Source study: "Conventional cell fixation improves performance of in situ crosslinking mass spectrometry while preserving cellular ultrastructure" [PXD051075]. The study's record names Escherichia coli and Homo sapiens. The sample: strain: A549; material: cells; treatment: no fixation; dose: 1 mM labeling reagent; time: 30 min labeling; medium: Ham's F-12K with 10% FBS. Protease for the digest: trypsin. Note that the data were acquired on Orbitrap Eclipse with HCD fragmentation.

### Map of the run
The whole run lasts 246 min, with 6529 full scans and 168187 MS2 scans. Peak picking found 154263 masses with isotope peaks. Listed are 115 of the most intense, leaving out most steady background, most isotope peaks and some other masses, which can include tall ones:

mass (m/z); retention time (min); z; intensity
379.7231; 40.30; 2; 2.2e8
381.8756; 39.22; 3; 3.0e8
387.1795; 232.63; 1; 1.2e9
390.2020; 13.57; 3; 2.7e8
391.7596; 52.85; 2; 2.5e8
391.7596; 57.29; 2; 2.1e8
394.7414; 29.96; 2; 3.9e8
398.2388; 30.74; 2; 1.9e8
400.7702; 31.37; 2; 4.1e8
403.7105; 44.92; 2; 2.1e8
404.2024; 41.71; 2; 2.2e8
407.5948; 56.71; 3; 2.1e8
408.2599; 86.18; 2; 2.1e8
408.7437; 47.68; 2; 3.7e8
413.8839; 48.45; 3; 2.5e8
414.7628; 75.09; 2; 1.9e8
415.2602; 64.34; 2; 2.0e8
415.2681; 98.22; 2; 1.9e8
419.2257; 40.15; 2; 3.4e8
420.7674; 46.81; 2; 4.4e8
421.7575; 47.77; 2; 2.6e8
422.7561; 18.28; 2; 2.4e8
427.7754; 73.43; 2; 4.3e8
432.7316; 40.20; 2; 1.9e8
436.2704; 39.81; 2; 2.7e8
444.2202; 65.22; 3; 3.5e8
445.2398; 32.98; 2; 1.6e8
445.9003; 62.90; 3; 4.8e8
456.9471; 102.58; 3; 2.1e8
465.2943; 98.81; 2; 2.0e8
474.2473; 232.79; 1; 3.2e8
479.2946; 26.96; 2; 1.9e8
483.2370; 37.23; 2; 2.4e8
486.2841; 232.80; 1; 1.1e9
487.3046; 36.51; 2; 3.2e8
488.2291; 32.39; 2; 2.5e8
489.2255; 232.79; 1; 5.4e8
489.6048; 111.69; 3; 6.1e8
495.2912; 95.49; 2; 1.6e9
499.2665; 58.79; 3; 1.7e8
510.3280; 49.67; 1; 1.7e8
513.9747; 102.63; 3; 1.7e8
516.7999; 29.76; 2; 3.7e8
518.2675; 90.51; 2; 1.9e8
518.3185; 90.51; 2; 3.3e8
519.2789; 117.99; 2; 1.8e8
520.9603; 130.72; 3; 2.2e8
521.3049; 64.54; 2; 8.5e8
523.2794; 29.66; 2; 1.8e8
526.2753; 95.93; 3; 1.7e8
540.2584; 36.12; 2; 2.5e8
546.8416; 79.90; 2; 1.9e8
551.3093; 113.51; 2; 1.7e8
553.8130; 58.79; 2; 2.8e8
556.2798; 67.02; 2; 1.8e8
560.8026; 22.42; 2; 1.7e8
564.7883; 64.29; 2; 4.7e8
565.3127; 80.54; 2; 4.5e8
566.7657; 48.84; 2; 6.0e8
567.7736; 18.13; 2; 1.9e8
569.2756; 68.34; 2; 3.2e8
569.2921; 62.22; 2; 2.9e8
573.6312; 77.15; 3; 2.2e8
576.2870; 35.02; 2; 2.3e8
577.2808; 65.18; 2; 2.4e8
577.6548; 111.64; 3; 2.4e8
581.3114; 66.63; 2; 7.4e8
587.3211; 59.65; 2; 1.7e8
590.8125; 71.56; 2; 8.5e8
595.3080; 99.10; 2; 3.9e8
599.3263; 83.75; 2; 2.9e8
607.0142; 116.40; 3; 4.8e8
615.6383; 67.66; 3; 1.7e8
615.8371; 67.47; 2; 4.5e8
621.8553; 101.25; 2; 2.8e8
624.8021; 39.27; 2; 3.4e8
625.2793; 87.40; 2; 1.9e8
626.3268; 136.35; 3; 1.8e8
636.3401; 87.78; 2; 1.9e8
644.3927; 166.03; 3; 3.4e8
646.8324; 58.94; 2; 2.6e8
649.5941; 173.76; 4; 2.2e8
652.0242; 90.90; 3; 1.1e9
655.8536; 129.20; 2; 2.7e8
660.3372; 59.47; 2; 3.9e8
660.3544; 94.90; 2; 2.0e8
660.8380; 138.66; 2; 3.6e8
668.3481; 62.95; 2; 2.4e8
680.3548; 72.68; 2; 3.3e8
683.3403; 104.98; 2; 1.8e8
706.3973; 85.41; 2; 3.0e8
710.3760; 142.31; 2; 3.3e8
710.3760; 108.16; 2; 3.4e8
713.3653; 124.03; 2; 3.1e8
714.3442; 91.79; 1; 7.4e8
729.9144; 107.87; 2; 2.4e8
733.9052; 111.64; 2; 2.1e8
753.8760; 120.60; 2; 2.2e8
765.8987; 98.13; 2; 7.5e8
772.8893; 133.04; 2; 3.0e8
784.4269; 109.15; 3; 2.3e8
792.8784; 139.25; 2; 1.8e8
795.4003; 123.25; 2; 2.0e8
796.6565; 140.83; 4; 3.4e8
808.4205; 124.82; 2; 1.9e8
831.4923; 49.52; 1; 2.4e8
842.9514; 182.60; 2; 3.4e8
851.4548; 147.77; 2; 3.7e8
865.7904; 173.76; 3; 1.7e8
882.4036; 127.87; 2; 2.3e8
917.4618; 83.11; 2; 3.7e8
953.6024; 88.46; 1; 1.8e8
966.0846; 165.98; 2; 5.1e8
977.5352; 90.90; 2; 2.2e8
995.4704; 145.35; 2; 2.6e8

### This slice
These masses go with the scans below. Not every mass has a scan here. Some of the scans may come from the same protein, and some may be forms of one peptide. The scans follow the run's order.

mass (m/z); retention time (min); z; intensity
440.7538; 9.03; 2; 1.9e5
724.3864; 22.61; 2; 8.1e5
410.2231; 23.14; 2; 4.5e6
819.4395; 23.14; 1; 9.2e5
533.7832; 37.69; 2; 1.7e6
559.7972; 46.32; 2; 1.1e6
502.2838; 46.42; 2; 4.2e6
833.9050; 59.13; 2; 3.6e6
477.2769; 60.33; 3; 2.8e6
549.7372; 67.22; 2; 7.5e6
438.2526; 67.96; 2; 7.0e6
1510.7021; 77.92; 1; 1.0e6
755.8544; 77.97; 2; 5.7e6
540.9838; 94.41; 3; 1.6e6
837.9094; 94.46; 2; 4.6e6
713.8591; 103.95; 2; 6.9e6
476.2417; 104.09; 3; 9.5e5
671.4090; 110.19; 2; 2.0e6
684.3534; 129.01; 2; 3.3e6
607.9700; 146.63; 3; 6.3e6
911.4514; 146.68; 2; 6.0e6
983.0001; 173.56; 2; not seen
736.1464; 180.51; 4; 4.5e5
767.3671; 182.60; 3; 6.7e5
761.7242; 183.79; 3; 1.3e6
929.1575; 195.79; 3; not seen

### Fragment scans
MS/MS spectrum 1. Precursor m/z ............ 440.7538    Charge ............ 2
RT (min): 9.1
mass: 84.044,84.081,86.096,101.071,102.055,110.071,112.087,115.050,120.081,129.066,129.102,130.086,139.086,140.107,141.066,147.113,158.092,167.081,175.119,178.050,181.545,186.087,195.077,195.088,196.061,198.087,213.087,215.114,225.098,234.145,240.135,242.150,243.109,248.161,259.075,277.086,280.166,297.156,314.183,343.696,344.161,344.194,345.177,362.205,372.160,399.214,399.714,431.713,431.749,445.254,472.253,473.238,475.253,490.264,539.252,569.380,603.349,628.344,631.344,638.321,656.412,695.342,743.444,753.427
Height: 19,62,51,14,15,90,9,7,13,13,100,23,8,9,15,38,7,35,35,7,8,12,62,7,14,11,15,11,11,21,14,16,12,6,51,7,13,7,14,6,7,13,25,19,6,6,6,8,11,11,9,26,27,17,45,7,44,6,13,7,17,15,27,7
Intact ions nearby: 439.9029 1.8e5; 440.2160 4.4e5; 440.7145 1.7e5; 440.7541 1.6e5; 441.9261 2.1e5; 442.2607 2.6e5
Peak assignments:
- 175.119: y1 +R
- 569.380: y4 +PK(+56.03)I
- 656.412: y5 +S
- 743.444: y6 +S
- 225.098: b2 +HS
- 297.156: b5 2+ +SPK(+56.03)
- 158.092: y1-NH3
- 431.749: p-H2O 2+
- 86.096: Imm-L/I
- 110.071: Imm-H
- 112.087: Imm-R-NH3
Best hit: HSSPK(+56.03)IR - 0.75
Source protein: Transportin-1 (TNPO1, Q92973), if the peptide is right

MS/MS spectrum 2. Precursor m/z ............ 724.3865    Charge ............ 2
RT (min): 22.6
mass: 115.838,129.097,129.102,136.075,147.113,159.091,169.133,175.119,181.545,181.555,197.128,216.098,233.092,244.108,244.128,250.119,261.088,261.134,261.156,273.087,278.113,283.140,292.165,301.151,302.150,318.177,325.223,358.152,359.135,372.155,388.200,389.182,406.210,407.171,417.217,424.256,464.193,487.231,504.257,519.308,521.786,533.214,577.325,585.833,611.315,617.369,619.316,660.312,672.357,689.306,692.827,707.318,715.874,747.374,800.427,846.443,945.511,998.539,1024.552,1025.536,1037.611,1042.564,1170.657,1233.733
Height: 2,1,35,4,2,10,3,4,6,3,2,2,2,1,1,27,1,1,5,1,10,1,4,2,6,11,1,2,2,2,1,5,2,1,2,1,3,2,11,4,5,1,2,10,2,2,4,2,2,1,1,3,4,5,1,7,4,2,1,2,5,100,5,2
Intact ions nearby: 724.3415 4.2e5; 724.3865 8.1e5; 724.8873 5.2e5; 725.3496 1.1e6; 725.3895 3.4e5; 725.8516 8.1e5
Peak assignments:
- 175.119: y1 +R
- 417.217: y4 +GNA
- 619.316: y6 +TT
- 747.374: y7 +Q
- 846.443: y8 +V
- 945.511: y9 +V
- 1042.564: y10 +P
- 521.786: y10 2+
- 1170.657: y11 +K
- 585.833: y11 2+
- 278.113: b2 +NY
- 406.210: b3 +K
- 1024.552: y10-H2O
- 1025.536: y10-NH3
- 577.325: y11-NH3 2+
- 261.088: b2-NH3
- 388.200: b3-H2O
- 389.182: b3-NH3
- 250.119: a2
- 715.874: p-NH3 2+
- 169.133: int. PV-CO
- 197.128: int. PV
- 292.165: int. YK
- 325.223: int. KPV
- 424.256: int. PVVQ
- 136.075: Imm-Y
Best hit: NYKPVVQTTGNAR - 0.99
Source protein: Neutral cholesterol ester hydrolase 1 (NCEH1, Q6PIU2)

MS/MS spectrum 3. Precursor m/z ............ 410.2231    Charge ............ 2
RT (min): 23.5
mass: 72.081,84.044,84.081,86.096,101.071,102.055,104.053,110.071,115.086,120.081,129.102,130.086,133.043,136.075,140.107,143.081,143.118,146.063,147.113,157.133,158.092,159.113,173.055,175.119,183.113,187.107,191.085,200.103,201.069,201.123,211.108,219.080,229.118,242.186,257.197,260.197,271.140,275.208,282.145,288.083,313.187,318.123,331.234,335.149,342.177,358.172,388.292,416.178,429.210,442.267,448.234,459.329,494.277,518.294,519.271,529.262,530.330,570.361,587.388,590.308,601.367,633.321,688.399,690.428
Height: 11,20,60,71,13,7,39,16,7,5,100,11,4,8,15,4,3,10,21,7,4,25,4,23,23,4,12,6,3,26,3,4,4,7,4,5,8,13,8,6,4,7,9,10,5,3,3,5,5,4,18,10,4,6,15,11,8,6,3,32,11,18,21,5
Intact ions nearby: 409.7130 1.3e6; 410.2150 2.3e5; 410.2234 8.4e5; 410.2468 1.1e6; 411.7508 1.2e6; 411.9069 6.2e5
Peak assignments:
- 147.113: y1 +K
- 260.197: y2 +L
- 331.234: y3 +A
- 530.330: y5 +AQ
- 601.367: y6 +A
- 688.399: y7 +S
- 219.080: b2 +MS
- 129.102: y1-H2O
- 130.086: y1-NH3
- 242.186: y2-H2O
- 442.267: y4-NH3
- 201.069: b2-H2O
- 191.085: a2
- 271.140: int. AAQ
- 313.187: int. QAL
- 342.177: int. AAQA
- 358.172: int. SAAQ
- 84.044: Imm-Q-NH3
- 84.081: Imm-K-NH3
- 86.096: Imm-L/I
- 101.071: Imm-Q
- 104.053: Imm-M
Best hit: MSAAQALK - 0.99
Source protein: Plectin (PLEC, Q15149)

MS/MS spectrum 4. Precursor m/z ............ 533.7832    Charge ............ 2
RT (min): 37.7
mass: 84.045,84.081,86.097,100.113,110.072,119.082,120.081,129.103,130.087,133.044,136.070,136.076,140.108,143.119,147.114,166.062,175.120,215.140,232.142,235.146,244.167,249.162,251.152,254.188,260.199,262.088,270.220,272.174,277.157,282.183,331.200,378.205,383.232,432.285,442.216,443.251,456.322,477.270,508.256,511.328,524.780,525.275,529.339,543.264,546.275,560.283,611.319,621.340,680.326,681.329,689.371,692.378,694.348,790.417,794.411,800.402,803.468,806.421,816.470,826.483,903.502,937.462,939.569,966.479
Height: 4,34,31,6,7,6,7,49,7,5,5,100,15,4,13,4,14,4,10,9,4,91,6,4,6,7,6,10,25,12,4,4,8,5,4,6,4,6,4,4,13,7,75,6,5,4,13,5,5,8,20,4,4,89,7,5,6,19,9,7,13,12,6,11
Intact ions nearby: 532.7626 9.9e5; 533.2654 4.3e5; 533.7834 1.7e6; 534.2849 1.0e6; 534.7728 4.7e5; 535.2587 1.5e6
Peak assignments:
- 147.114: y1 +K
- 432.285: y3 +K(+56.03)T
- 529.339: y4 +P
- 689.371: y5 +C(+57.02)
- 790.417: y6 +T
- 903.502: y7 +L
- 277.157: b2 +YL
- 378.205: b3 +T
- 129.103: y1-H2O
- 130.087: y1-NH3
- 511.328: y4-H2O
- 443.251: y7-H2O 2+
- 249.162: a2
- 524.780: p-H2O 2+
- 525.275: p-NH3 2+
- 215.140: int. LT
- 254.188: int. PK(+56.03)-CO
- 262.088: int. TC(+57.02)
- 282.183: int. PK(+56.03)
- 383.232: int. PK(+56.03)T
- 442.216: int. C(+57.02)PK(+56.03)
- 543.264: int. TC(+57.02)PK(+56.03)
- 84.081: Imm-K-NH3
- 86.097: Imm-L/I
- 133.044: Imm-C(cam)
- 136.076: Imm-Y
Best hit: YLTC(+57.02)PK(+56.03)TK - 0.90
Source protein: Plectin (PLEC, Q15149)

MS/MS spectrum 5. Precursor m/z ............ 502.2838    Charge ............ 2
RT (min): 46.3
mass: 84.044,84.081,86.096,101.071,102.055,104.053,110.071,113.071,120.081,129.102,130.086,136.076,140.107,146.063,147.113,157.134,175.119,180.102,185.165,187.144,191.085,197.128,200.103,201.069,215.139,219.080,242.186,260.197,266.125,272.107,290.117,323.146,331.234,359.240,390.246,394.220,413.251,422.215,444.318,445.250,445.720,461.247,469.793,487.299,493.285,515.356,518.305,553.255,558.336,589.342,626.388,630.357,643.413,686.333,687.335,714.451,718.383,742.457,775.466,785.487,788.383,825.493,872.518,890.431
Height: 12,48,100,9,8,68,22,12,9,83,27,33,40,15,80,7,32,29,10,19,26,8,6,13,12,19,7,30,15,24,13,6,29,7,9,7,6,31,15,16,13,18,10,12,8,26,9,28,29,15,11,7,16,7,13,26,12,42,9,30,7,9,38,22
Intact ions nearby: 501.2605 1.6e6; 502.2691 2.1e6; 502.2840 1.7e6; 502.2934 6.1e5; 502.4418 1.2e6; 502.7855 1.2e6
Compared with scan 3, the neutral mass is about 184.12 Da heavier. The peaks in common include scan 3's b2 and y1. Moved by the same mass: that scan's y2 to 444.318 (y3 here), y3 to 515.356 (y4 here), y5 to 714.451 (y6 here), y6 to 785.487 (y7 here), y7 to 872.518 (y8 here).
Peak assignments:
- 147.113: y1 +K
- 331.234: y2 +K(+56.03)
- 444.318: y3 +L
- 515.356: y4 +A
- 643.413: y5 +Q
- 714.451: y6 +A
- 785.487: y7 +A
- 872.518: y8 +S
- 219.080: b2 +MS
- 290.117: b3 +A
- 129.102: y1-H2O
- 130.086: y1-NH3
- 626.388: y5-NH3
- 201.069: b2-H2O
- 272.107: b3-H2O
- 191.085: a2
- 200.103: int. AQ
- 84.044: Imm-Q-NH3
- 84.081: Imm-K-NH3
- 86.096: Imm-L/I
- 101.071: Imm-Q
- 104.053: Imm-M
Best hit: MSAAQALK(+56.03)K - 0.90
Source protein: Plectin (PLEC, Q15149)

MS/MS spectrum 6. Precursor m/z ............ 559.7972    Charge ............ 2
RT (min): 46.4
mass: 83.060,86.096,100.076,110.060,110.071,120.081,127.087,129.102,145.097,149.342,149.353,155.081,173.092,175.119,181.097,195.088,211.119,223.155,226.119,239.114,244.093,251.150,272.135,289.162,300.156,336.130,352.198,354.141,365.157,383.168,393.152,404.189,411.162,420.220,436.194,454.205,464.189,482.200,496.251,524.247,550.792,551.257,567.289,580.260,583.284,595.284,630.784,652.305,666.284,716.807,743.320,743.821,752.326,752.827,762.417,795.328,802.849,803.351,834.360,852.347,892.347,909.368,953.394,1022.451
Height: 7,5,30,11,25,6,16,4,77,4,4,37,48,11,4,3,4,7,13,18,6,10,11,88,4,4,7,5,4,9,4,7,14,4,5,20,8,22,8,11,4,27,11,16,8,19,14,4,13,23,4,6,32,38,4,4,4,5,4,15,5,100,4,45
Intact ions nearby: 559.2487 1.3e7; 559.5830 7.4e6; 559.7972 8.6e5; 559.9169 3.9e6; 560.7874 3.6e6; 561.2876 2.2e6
Peak assignments: none
Best hit: none found

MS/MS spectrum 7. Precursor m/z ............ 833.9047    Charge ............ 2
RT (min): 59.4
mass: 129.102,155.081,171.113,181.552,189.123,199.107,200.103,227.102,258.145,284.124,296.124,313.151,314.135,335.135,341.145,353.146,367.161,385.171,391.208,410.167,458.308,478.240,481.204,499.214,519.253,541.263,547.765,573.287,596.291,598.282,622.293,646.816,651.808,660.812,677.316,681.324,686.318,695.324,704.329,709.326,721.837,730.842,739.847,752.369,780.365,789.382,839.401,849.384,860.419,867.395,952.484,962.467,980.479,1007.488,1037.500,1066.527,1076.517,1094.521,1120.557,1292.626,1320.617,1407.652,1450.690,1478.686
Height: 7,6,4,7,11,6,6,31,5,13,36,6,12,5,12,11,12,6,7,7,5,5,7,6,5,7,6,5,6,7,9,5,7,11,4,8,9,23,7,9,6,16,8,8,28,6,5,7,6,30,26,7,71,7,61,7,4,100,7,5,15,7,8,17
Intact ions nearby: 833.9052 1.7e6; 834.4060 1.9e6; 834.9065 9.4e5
Peak assignments:
- 189.123: y2 +VA
- 573.287: y6
- 391.208: b3 +RYA
- 478.240: b4 +S
- 622.293: b6 +GS
- 709.326: b7 +S
- 780.365: b8 +A
- 867.395: b9 +S
- 980.479: b10 +L
- 1037.500: b11 +G
- 519.253: b11 2+
- 1094.521: b12 +G
- 547.765: b12 2+
- 596.291: b13 2+ +P
- 1320.617: b14 +E
- 660.812: b14 2+
- 1407.652: b15 +S
- 704.329: b15 2+
- 1478.686: b16 +A
- 739.847: b16 2+
- 789.382: b17 2+ +V
- 171.113: y2-H2O
- 849.384: b9-H2O
- 962.467: b10-H2O
- 1076.517: b12-H2O
- 651.808: b14-H2O 2+
- 695.324: b15-H2O 2+
- 730.842: b16-H2O 2+
- 752.369: a8
- 839.401: a9
- 952.484: a10
- 1066.527: a12
- 1292.626: a14
- 1450.690: a16
- 155.081: int. GP
- 199.107: int. PE-CO
- 227.102: int. PE
- 258.145: int. SLG
- 284.124: int. GPE
- 296.124: int. PES-H2O
- 314.135: int. PES
- 341.145: int. GGPE
- 385.171: int. PESA
Best hit: RYASGSSASLGGPESAVA - 0.99
Source protein: Plectin (PLEC, Q15149)

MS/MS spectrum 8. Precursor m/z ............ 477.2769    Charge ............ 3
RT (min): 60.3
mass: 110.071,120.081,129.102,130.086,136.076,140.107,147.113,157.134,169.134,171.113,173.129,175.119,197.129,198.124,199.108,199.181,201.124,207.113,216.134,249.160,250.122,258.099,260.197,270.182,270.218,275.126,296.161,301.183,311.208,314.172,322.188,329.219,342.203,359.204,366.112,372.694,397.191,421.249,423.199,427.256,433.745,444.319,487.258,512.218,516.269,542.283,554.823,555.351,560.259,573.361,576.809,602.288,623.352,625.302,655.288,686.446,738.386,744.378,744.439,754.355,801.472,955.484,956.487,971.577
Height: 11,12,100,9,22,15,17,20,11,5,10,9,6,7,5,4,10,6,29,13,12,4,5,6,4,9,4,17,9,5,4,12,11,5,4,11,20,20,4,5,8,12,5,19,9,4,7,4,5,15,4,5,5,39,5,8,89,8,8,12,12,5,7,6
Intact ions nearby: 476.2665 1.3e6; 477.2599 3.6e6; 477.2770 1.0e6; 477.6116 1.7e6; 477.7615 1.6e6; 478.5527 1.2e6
Peak assignments:
- 147.113: y1 +K
- 260.197: y2 +I
- 444.319: y3 +K(+56.03)
- 573.361: y4 +E
- 686.446: y5 +L
- 801.472: y6 +D
- 971.577: y8 +GI
- 554.823: y9 2+ +H
- 623.352: y10 2+ +H
- 322.188: b3 +ALH
- 516.269: b5 +HG
- 744.378: b7 +ID
- 372.694: b7 2+
- 129.102: y1-H2O
- 130.086: y1-NH3
- 555.351: y4-H2O
- 576.809: b10-H2O 2+
- 157.134: a2
- 342.203: int. IDL
- 423.199: int. HGID
- 427.256: int. LEK(+56.03)
- 542.283: int. DLEK(+56.03)
- 110.071: Imm-H
Best hit: ALHHGIDLEK(+56.03)IK - 0.90
Source protein: Aspartate--tRNA ligase, cytoplasmic (DARS1, P14868)

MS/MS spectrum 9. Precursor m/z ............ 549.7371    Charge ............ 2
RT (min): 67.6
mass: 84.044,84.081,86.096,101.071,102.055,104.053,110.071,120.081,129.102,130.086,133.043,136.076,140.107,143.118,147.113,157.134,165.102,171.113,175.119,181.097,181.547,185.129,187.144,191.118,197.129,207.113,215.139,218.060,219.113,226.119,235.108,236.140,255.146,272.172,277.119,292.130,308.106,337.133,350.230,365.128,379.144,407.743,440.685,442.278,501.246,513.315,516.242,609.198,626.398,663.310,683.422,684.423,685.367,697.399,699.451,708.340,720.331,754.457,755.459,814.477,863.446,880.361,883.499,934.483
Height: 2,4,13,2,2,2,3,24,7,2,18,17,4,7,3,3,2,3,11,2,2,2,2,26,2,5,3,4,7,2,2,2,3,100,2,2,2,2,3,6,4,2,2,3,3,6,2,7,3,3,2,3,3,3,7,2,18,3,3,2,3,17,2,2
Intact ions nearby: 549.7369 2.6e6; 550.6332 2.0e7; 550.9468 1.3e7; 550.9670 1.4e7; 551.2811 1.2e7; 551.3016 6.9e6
Peak assignments:
- 175.119: y1 +R
- 272.172: y2 +P
- 516.242: y4 +ED
- 663.310: y5 +F
- 720.331: y6 +G
- 880.361: y7 +C(+57.02)
- 440.685: y7 2+
- 219.113: b2 +AF
- 379.144: b3 +C(+57.02)
- 255.146: y2-NH3
- 191.118: a2
- 218.060: int. C(+57.02)G
- 277.119: int. FE
- 308.106: int. FC(+57.02)
- 365.128: int. FC(+57.02)G
- 84.044: Imm-E-H2O
- 102.055: Imm-E
- 120.081: Imm-F
- 133.043: Imm-C(cam)
Best hit: AFC(+57.02)GFEDPR - 0.99
Source protein: Plectin (PLEC, Q15149)
Probable co-eluting peptide: LTEQLAGPLR/2 at m/z 549.32, with b2 215.139, y4 442.278, y5 513.315, y6 626.398, y7 754.457, y8 883.499

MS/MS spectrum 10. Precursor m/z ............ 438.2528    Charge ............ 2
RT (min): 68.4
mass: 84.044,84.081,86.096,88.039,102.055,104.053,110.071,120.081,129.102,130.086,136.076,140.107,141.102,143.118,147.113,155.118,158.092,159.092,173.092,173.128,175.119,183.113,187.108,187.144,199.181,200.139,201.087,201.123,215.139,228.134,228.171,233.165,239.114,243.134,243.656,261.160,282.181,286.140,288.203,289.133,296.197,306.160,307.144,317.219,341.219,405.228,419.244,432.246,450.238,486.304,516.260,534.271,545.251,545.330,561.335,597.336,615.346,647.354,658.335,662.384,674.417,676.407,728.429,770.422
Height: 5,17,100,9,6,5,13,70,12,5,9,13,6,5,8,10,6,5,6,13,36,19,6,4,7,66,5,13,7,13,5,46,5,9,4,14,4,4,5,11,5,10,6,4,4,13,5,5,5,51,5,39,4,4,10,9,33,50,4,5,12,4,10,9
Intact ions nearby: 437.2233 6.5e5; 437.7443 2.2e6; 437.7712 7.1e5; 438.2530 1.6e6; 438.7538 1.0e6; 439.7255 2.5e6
Peak assignments:
- 175.119: y1 +R
- 288.203: y2 +L
- 486.304: y4 +PT
- 243.656: y4 2+
- 615.346: y5 +E
- 728.429: y6 +L
- 261.160: b2 +FL
- 158.092: y1-NH3
- 597.336: y5-H2O
- 233.165: a2
- 187.144: int. TL-CO
- 215.139: int. TL
- 243.134: int. LE
- 84.044: Imm-E-H2O
- 86.096: Imm-L/I
- 102.055: Imm-E
- 120.081: Imm-F
Best hit: FLEPTLR - 0.95
Source protein: Aspartate--tRNA ligase, cytoplasmic (DARS1, P14868)
Probable co-eluting peptide: NLIEVMR/2 at m/z 437.74, with b2 228.134, y2 306.160, b3 341.219, y3 405.228, y4 534.271, y5 647.354

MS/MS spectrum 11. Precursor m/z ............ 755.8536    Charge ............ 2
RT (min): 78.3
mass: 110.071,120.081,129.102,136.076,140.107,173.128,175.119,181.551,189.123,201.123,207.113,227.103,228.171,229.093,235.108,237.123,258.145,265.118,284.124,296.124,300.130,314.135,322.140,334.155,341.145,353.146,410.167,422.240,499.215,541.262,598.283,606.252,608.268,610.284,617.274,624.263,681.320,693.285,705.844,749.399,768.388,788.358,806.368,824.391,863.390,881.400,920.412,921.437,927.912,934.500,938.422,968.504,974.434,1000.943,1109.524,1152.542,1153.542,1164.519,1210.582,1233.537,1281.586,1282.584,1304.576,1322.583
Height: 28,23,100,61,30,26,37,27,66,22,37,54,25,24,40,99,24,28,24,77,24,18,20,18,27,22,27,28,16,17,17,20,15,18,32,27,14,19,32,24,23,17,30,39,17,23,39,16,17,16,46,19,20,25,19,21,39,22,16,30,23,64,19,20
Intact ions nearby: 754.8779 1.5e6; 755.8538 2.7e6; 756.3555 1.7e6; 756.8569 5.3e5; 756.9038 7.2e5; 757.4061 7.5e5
Against scan 7, the neutral mass is about 156.10 Da lighter. Shared peaks include scan 7's y2. Moved by the same mass: that scan's b3 to 235.108 (b2 here), b4 to 322.140 (b3 here), b8 to 624.263 (b7 here), b11 to 881.400 (b10 here), b12 to 938.422 (b11 here).
Peak assignments:
- 189.123: y2 +VA
- 235.108: b2 +YA
- 322.140: b3 +S
- 624.263: b7
- 881.400: b10 +SLG
- 938.422: b11 +G
- 1164.519: b13 +PE
- 1322.583: b15 +SA
- 606.252: b7-H2O
- 693.285: b8-H2O
- 806.368: b9-H2O
- 863.390: b10-H2O
- 920.412: b11-H2O
- 1233.537: b14-H2O
- 1304.576: b15-H2O
- 207.113: a2
- 258.145: int. SLG
- 284.124: int. GPE
- 296.124: int. PES-H2O
- 314.135: int. PES
- 341.145: int. GGPE
- 136.076: Imm-Y
Best hit: YASGSSASLGGPESAVA - 0.99
Source protein: Plectin (PLEC, Q15149)

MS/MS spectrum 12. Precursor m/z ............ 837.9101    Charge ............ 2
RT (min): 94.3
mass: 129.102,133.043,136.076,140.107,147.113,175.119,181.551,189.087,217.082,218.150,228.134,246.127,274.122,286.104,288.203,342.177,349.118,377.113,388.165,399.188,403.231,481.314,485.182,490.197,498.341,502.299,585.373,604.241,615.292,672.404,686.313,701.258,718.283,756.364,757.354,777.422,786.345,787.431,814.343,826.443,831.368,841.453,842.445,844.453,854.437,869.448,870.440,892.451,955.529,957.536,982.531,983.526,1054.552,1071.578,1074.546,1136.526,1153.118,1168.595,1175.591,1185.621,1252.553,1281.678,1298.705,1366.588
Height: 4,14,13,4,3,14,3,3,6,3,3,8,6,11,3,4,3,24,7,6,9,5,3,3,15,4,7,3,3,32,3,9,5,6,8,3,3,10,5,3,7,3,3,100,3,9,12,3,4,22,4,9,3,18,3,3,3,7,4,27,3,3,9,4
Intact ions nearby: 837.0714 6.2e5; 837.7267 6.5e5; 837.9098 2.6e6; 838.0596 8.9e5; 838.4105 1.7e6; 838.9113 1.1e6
Peak assignments:
- 175.119: y1 +R
- 288.203: y2 +I
- 498.341: y4 +PL
- 585.373: y5 +S
- 672.404: y6 +S
- 787.431: y7 +D
- 844.453: y8 +G
- 957.536: y9 +I
- 1071.578: y10 +N
- 1185.621: y11 +N
- 1298.705: y12 +L
- 217.082: b2 +SE
- 377.113: b3 +C(+57.02)
- 490.197: b4 +L
- 604.241: b5 +N
- 718.283: b6 +N
- 831.368: b7 +I
- 481.314: y4-NH3
- 826.443: y8-H2O
- 1054.552: y10-NH3
- 1168.595: y11-NH3
- 1281.678: y12-NH3
- 701.258: b6-NH3
- 814.343: b7-NH3
- 189.087: a2
- 349.118: a3
- 228.134: int. LN
- 246.127: int. C(+57.02)L-CO
- 274.122: int. C(+57.02)L
- 342.177: int. LNN
- 388.165: int. C(+57.02)LN
- 133.043: Imm-C(cam)
Best hit: SEC(+57.02)LNNIGDSSPLIR - 0.99
Source protein: Transportin-1 (TNPO1, Q92973)

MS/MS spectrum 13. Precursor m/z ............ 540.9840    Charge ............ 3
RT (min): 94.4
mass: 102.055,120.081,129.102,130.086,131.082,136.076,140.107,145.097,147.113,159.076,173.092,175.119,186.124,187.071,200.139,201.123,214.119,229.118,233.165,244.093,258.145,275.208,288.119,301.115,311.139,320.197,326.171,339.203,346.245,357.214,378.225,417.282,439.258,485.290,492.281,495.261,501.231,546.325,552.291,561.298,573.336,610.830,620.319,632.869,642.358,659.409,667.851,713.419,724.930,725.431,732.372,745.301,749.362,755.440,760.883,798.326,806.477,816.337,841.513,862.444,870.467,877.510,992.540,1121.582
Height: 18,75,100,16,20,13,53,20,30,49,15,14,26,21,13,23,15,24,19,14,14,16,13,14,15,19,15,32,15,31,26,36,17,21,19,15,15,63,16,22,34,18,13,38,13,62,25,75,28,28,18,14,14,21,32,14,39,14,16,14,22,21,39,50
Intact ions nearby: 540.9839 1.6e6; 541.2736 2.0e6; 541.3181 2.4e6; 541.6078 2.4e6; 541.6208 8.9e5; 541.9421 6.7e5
Peak assignments:
- 147.113: y1 +K
- 713.419: y6
- 841.513: y7 +K
- 632.869: y10 2+ +YFL
- 724.930: y11 2+ +K(+56.03)
- 173.092: b2 +AT
- 357.214: b3 +K(+56.03)
- 129.102: y1-H2O
- 130.086: y1-NH3
- 258.145: y2-NH3
- 339.203: b3-H2O
- 145.097: a2
- 326.171: int. PEV
- 439.258: int. PEVL
- 495.261: int. K(+56.03)YF
- 102.055: Imm-E
- 120.081: Imm-F
- 136.076: Imm-Y
- 725.431: y11 2+ 13C
Best hit: ATK(+56.03)YFLKPEVLQK - 0.40
Source protein: Neutral cholesterol ester hydrolase 1 (NCEH1, Q6PIU2), if the peptide is right

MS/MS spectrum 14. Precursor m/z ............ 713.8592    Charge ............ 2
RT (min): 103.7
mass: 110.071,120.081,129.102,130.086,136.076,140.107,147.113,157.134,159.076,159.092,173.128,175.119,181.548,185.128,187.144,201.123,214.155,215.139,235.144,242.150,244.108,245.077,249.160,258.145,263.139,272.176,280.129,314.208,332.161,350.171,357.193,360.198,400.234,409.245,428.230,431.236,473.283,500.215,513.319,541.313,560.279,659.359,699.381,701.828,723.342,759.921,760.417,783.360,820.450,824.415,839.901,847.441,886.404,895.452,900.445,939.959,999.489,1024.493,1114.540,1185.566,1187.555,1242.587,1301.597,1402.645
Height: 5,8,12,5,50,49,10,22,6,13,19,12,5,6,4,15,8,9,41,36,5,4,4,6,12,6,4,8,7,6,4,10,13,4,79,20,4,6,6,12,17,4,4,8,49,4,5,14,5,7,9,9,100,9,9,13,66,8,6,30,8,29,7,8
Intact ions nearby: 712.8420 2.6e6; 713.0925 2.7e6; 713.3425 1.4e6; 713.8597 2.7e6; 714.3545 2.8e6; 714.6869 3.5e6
Peak assignments:
- 175.119: y1 +R
- 360.198: y3 +GQ
- 431.236: y4 +A
- 560.279: y5 +E
- 723.342: y6 +Y
- 886.404: y7 +Y
- 999.489: y8 +L
- 1185.566: y9 +W
- 1242.587: y10 +G
- 242.150: b2 +K(+56.03)G
- 428.230: b3 +W
- 541.313: b4 +L
- 157.134: a1
- 214.155: a2
- 400.234: a3
- 513.319: a4
- 244.108: int. GW
- 357.193: int. GWL
- 136.076: Imm-Y
- 159.092: Imm-W
Best hit: K(+56.03)GWLYYEAGQR - 0.90
Source protein: Plectin (PLEC, Q15149)

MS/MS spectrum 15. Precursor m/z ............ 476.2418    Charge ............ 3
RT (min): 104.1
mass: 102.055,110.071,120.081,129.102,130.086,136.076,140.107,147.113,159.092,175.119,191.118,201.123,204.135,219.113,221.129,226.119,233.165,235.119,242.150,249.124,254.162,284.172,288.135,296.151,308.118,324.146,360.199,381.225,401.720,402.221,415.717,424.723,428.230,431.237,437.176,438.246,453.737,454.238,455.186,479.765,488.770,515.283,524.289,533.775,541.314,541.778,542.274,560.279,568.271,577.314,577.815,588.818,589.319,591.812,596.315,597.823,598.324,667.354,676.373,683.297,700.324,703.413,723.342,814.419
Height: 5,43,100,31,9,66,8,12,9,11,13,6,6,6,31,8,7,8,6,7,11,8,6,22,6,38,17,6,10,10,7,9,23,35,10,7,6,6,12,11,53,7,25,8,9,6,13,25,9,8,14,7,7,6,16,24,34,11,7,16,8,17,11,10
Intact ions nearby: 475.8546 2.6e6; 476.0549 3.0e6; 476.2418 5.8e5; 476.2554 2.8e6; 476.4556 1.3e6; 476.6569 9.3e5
The same neutral mass as scan 14, in a different charge state and at about the same time. Shared peaks include that scan's b2, b3, b4, y1, y3, y4, y5 and y6.
Peak assignments:
- 175.119: y1 +R
- 360.199: y3 +GQ
- 431.237: y4 +A
- 560.279: y5 +E
- 723.342: y6 +Y
- 242.150: b2 +K(+56.03)G
- 428.230: b3 +W
- 541.314: b4 +L
- 542.274: y5-H2O
- 524.289: b4-NH3
- 102.055: Imm-E
- 136.076: Imm-Y
- 159.092: Imm-W
Best hit: K(+56.03)GWLYYEAGQR - 0.85
Source protein: Plectin (PLEC, Q15149)

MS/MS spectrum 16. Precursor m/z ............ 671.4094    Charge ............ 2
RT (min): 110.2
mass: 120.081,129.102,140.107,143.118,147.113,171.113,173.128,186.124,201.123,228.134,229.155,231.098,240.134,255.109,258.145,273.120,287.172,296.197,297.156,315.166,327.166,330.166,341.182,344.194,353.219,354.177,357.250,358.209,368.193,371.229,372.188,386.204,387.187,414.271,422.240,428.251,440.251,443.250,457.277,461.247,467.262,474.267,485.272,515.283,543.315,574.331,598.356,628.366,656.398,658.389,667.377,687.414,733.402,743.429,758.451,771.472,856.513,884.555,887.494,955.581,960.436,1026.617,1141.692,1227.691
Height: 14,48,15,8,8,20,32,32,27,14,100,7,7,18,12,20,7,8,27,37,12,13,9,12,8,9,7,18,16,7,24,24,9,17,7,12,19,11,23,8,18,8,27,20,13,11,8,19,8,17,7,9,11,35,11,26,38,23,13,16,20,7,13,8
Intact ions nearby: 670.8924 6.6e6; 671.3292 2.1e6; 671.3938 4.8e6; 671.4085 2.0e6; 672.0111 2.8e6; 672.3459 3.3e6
Peak assignments:
- 147.113: y1 +K
- 474.267: y4 +NNV
- 658.389: y5 +K(+56.03)
- 771.472: y6 +L
- 884.555: y7 +I
- 1141.692: y10 +SGL
- 201.123: b2 +SL
- 598.356: b11 2+
- 129.102: y1-H2O
- 229.155: y2-NH3
- 327.166: b4-H2O
- 440.251: b5-H2O
- 173.128: a2
- 240.134: int. LSG-H2O
- 258.145: int. LSG
- 371.229: int. LSGL
Best hit: SLSGLILK(+56.03)NNVK - 0.85
Source protein: Transportin-1 (TNPO1, Q92973) (or a close relative)

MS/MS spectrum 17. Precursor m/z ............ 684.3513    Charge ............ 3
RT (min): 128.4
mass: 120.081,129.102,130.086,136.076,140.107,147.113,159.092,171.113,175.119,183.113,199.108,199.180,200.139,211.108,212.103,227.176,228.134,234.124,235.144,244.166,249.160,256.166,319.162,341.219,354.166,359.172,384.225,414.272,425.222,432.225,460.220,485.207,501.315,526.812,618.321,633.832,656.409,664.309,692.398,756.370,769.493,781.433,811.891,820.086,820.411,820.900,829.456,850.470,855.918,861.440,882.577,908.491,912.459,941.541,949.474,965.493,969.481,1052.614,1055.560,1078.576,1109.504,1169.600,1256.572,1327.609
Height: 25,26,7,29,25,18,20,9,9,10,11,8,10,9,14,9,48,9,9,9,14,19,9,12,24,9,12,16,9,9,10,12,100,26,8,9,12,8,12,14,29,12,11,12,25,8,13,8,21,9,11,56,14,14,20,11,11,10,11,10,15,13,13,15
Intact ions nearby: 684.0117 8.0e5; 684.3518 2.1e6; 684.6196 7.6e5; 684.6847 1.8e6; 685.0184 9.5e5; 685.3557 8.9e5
Peak assignments:
- 147.113: y1 +K
- 501.315: y4 +PRT
- 949.474: y8
- 1109.504: y9 +C(+57.02)
- 1256.572: y10 +F
- 1327.609: y11 +A
- 664.309: y11 2+
- 756.370: y12 2+ +K(+56.03)
- 855.918: y14 2+ +AQ
- 912.459: y15 2+ +L
- 969.481: y16 2+ +N
- 228.134: b2 +IN
- 341.219: b3 +L
- 129.102: y1-H2O
- 130.086: y1-NH3
- 811.891: y13-NH3 2+
- 211.108: b2-NH3
- 200.139: a2
- 384.225: int. AQK(+56.03)
- 120.081: Imm-F
Best hit: INLAQK(+56.03)AFC(+57.02)GFEDPRTK - 0.90
Source protein: Plectin (PLEC, Q15149)

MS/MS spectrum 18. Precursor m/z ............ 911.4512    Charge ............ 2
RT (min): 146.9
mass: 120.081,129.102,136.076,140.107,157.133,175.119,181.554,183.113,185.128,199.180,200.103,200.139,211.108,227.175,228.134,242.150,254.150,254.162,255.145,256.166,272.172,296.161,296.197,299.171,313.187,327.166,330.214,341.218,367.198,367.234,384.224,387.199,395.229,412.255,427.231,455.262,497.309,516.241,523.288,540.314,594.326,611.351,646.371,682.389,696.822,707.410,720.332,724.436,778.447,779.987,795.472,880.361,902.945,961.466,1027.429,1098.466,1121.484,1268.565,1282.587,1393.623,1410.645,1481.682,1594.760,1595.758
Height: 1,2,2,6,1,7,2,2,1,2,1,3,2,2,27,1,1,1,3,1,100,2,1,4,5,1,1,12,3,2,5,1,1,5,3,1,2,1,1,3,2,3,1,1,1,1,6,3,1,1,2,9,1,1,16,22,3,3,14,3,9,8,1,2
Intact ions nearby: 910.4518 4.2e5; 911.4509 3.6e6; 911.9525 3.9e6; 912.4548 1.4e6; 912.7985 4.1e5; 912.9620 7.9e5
Against scan 17, the neutral mass is about 229.14 Da lighter. Shared peaks include that scan's b2 and b3. Moved by the same mass: scan 17's y4 to 272.172 (y2 here), y8 to 720.332 (y6 here), y9 to 880.361 (y7 here), y10 to 1027.429 (y8 here), y11 to 1098.466 (y9 here).
Peak assignments:
- 175.119: y1 +R
- 272.172: y2 +P
- 387.199: y3 +D
- 516.241: y4 +E
- 720.332: y6 +GF
- 880.361: y7 +C(+57.02)
- 1027.429: y8 +F
- 1098.466: y9 +A
- 1282.587: y10 +K(+56.03)
- 1410.645: y11 +Q
- 1481.682: y12 +A
- 1594.760: y13 +L
- 228.134: b2 +IN
- 341.218: b3 +L
- 412.255: b4 +A
- 540.314: b5 +Q
- 724.436: b6 +K(+56.03)
- 795.472: b7 +A
- 254.162: y2-H2O
- 255.145: y2-NH3
- 1393.623: y11-NH3
- 696.822: y11-H2O 2+
- 211.108: b2-NH3
- 395.229: b4-NH3
- 523.288: b5-NH3
- 707.410: b6-NH3
- 778.447: b7-NH3
- 200.139: a2
- 902.945: p-NH3 2+
- 157.133: int. LA-CO
- 185.128: int. LA
- 200.103: int. AQ
- 256.166: int. K(+56.03)A
- 299.171: int. NLA
- 313.187: int. QK(+56.03)
- 384.224: int. AQK(+56.03)
- 427.231: int. NLAQ
- 455.262: int. AQK(+56.03)A
- 497.309: int. LAQK(+56.03)
- 120.081: Imm-F
- 1595.758: y13 13C
Best hit: INLAQK(+56.03)AFC(+57.02)GFEDPR - 0.90
Source protein: Plectin (PLEC, Q15149)

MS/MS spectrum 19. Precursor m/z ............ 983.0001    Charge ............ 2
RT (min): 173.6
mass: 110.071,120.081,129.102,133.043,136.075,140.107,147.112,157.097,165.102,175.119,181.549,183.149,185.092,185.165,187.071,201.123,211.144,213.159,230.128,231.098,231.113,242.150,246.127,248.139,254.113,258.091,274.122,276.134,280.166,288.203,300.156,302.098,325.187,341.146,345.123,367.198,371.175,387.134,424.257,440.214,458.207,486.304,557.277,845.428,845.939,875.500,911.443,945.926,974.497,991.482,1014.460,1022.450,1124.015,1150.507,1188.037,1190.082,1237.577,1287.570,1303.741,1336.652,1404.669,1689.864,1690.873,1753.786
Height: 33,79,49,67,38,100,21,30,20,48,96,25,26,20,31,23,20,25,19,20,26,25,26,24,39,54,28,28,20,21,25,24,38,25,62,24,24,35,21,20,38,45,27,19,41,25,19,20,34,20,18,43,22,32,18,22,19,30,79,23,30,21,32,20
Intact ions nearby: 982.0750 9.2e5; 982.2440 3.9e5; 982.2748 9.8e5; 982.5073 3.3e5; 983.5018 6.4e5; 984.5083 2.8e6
Against scan 10, this peptide measures about 1089.49 Da heavier. Recurring here: scan 10's y1, y2 and y4.
Peak assignments:
- 175.119: y1 +R
- 288.203: y2 +L
- 486.304: y4 +PT
- 875.500: y7 +FLE
- 1303.741: y10 +PFK(+56.03)
- 1689.864: y13 +PC(+57.02)E
- 276.134: b2 +QF
- 1237.577: b9
- 248.139: a2
- 974.497: p-NH3 2+
- 387.134: int. PC(+57.02)E
- 120.081: Imm-F
- 133.043: Imm-C(cam)
- 1690.873: y13 13C
Best hit: QFPC(+57.02)EPFK(+56.03)FLEPTLR - 0.70
Source protein: Aspartate--tRNA ligase, cytoplasmic (DARS1, P14868), if the peptide is right

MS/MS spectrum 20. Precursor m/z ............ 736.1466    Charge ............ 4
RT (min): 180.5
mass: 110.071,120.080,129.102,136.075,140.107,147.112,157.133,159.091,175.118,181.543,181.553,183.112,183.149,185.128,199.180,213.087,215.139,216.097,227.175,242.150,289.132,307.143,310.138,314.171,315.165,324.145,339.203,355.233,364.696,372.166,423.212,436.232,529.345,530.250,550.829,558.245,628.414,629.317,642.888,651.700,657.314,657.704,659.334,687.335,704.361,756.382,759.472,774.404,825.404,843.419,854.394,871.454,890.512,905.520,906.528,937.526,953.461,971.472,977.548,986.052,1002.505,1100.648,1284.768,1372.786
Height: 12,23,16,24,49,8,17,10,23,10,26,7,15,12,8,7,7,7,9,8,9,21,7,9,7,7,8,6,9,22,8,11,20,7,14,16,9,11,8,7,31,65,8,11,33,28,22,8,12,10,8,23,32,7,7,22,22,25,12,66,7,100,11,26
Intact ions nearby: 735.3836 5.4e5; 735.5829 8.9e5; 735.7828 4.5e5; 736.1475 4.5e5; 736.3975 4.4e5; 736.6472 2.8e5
Peak assignments:
- 175.118: y1 +R
- 759.472: y6
- 890.512: y7 +M
- 1100.648: y9 +PL
- 550.829: y9 2+
- 1284.768: y10 +K(+56.03)
- 642.888: y10 2+
- 937.526: y15 2+
- 986.052: y16 2+ +P
- 657.704: y16 3+
- 372.166: b3 +YAH
- 558.245: b4 +W
- 657.314: b5 +V
- 756.382: b6 +V
- 843.419: b7 +S
- 971.472: b8 +Q
- 977.548: y16-NH3 2+
- 825.404: b7-H2O
- 953.461: b8-H2O
- 530.250: a4
- 629.317: a5
- 199.180: int. LL-CO
- 213.087: int. PD
- 216.097: int. SQ
- 227.175: int. LL
- 310.138: int. PPD
- 315.165: int. VSQ
- 324.145: int. HW
- 423.212: int. HWV
- 687.335: int. PPDTYL
- 774.404: int. PDTYLK(+56.03)
- 110.071: Imm-H
- 136.075: Imm-Y
- 159.091: Imm-W
Best hit: YAHWVVSQPPDTYLK(+56.03)PLMTELLKR - 0.90
Source protein: Transportin-1 (TNPO1, Q92973)

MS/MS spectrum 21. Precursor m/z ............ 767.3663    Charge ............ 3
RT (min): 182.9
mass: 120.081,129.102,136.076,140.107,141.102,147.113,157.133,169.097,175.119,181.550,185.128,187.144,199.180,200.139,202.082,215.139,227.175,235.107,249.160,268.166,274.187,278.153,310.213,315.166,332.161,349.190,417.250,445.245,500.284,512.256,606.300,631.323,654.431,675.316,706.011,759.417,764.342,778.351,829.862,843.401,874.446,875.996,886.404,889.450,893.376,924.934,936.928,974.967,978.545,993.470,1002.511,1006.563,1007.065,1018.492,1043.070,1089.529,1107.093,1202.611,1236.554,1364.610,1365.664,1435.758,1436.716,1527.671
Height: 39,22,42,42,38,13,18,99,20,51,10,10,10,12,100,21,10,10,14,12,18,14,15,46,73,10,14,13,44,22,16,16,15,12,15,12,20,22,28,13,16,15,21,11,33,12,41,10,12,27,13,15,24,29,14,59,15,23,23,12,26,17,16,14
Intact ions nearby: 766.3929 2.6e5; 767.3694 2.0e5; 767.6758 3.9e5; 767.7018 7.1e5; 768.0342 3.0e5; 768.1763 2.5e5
Peak assignments:
- 175.119: y1 +R
- 274.187: y2 +V
- 500.284: y4 +PE
- 631.323: y5 +M
- 759.417: y6 +K
- 874.446: y7 +D
- 1002.511: y8 +Q
- 1236.554: y10 +CM
- 1364.610: y11 +Q
- 1527.671: y12 +Y
- 764.342: y12 2+
- 829.862: y13 2+ +M
- 886.404: y14 2+ +L
- 936.928: y15 2+ +T
- 993.470: y16 2+ +L
- 202.082: b2 +SN
- 315.166: b3 +I
- 136.076: Imm-Y
Best hit: SNILTLMYQCMQDKMPEVR - 0.99
Source protein: Transportin-1 (TNPO1, Q92973)

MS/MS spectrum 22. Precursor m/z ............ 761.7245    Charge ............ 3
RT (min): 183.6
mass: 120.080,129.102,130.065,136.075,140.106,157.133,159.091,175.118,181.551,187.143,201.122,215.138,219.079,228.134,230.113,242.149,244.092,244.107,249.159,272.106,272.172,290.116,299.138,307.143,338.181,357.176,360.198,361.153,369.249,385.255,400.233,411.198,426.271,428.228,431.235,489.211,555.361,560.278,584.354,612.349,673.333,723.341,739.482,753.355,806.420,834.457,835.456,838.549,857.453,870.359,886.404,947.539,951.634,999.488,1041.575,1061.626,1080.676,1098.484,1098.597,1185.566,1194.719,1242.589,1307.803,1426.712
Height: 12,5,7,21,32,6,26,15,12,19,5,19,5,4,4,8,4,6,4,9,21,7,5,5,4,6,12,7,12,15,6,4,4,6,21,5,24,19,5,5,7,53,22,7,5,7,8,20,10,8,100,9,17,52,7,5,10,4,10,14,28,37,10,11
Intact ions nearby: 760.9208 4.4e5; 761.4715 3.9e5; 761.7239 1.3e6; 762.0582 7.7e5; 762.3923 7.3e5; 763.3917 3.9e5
Relative to scan 14, this peptide measures about 856.45 Da heavier. Shared peaks include scan 14's y3, y4, y5, y6, y7, y8, y9 and y10. Moved by the same mass: scan 14's b2 to 1098.597 (b10 here).
Peak assignments:
- 175.118: y1 +R
- 360.198: y3 +GQ
- 431.235: y4 +A
- 560.278: y5 +E
- 723.341: y6 +Y
- 886.404: y7 +Y
- 999.488: y8 +L
- 1185.566: y9 +W
- 1242.589: y10 +G
- 1426.712: y11 +K(+56.03)
- 219.079: b2 +MS
- 290.116: b3 +A
- 361.153: b4 +A
- 489.211: b5 +Q
- 673.333: b7 +AL
- 857.453: b8 +K(+56.03)
- 1041.575: b9 +K(+56.03)
- 1098.597: b10 +G
- 272.106: b3-H2O
- 230.113: int. SAA
- 242.149: int. K(+56.03)G
- 244.107: int. GW
- 369.249: int. K(+56.03)K(+56.03)
- 426.271: int. K(+56.03)K(+56.03)G
- 428.228: int. K(+56.03)GW
- 612.349: int. K(+56.03)K(+56.03)GW
- 136.075: Imm-Y
- 159.091: Imm-W
Best hit: MSAAQALK(+56.03)K(+56.03)GWLYYEAGQR - 0.90
Source protein: Plectin (PLEC, Q15149)

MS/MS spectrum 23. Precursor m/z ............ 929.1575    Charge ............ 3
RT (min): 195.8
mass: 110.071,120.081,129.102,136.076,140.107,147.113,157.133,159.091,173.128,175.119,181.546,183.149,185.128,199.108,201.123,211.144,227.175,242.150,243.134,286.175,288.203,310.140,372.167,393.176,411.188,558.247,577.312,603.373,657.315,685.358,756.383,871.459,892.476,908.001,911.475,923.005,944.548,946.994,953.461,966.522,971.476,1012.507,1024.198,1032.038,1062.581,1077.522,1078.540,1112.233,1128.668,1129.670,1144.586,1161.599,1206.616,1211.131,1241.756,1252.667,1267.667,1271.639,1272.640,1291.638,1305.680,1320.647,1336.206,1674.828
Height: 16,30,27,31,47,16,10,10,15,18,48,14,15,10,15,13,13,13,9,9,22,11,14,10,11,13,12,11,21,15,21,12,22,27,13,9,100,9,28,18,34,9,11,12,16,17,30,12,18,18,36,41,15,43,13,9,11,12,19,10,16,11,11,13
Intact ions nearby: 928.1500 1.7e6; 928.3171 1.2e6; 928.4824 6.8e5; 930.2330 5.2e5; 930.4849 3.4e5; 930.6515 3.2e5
Peak assignments:
- 147.113: y1 +K
- 603.373: y5
- 944.548: y8 +PLM
- 1128.668: y9 +K(+56.03)
- 1241.756: y10 +L
- 908.001: y15 2+
- 372.167: b3 +YAH
- 558.247: b4 +W
- 657.315: b5 +V
- 756.383: b6 +V
- 971.476: b8 +SQ
- 129.102: y1-H2O
- 1267.667: y21-NH3 2+
- 953.461: b8-H2O
- 286.175: int. VVS
- 310.140: int. PPD
- 411.188: int. PPDT
- 685.358: int. PLMTEL
- 110.071: Imm-H
- 136.076: Imm-Y
- 159.091: Imm-W
- 1129.670: y9 13C
Best hit: YAHWVVSQPPDTYLK(+56.03)PLMTELLK - 0.40
Source protein: Transportin-1 (TNPO1, Q92973), if the peptide is right

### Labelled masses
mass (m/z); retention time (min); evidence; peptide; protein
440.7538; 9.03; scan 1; HSSPK(+56.03)IR (uncertain); TNPO1, if the peptide is right
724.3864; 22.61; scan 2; NYKPVVQTTGNAR; NCEH1
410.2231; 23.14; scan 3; MSAAQALK; PLEC
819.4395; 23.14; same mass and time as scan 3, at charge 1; MSAAQALK; PLEC
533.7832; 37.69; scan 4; YLTC(+57.02)PK(+56.03)TK; PLEC
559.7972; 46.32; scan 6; unknown; -
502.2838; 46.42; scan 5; MSAAQALK(+56.03)K; PLEC
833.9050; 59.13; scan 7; RYASGSSASLGGPESAVA; PLEC
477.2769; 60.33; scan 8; ALHHGIDLEK(+56.03)IK; DARS1
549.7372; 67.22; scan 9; AFC(+57.02)GFEDPR; PLEC
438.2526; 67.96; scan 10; FLEPTLR; DARS1
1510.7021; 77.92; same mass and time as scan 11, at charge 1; YASGSSASLGGPESAVA; PLEC
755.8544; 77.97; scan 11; YASGSSASLGGPESAVA; PLEC
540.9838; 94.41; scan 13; ATK(+56.03)YFLKPEVLQK (only a guess); NCEH1, if the peptide is right
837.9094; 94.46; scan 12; SEC(+57.02)LNNIGDSSPLIR; TNPO1
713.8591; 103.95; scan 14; K(+56.03)GWLYYEAGQR; PLEC
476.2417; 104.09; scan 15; K(+56.03)GWLYYEAGQR; PLEC
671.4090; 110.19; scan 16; SLSGLILK(+56.03)NNVK; TNPO1 (or a close relative)
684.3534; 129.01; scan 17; INLAQK(+56.03)AFC(+57.02)GFEDPRTK; PLEC
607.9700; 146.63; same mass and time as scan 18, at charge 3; INLAQK(+56.03)AFC(+57.02)GFEDPR; PLEC
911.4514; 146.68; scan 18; INLAQK(+56.03)AFC(+57.02)GFEDPR; PLEC
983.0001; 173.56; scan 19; QFPC(+57.02)EPFK(+56.03)FLEPTLR (uncertain); DARS1, if the peptide is right
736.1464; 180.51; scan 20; YAHWVVSQPPDTYLK(+56.03)PLMTELLKR; TNPO1
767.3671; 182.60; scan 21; SNILTLMYQCMQDKMPEVR; TNPO1
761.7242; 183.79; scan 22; MSAAQALK(+56.03)K(+56.03)GWLYYEAGQR; PLEC
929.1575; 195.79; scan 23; YAHWVVSQPPDTYLK(+56.03)PLMTELLK (only a guess); TNPO1, if the peptide is right

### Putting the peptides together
- Scans 3, 4, 5, 7, 9, 11, 14, 15, 17, 18 and 22: 10 peptides of Plectin (PLEC, Q15149). These scans cover residues 4486-4502, 4505-4523, 4571-4578 and 4667-4684 of its 4684 residues.
- Scans 8 and 10: 2 peptides of Aspartate--tRNA ligase, cytoplasmic (DARS1, P14868). These scans cover residues 339-345 and 442-453 of its 501 residues. Scan 19 may belong here too.
- Scans 12, 16, 20 and 21: 4 peptides of Transportin-1 (TNPO1, Q92973). These scans cover residues 74-85, 101-115, 473-496 and 674-692 of its 898 residues. 1 of the peptides could also come from a close relative. Scans 1 and 23 may belong here too.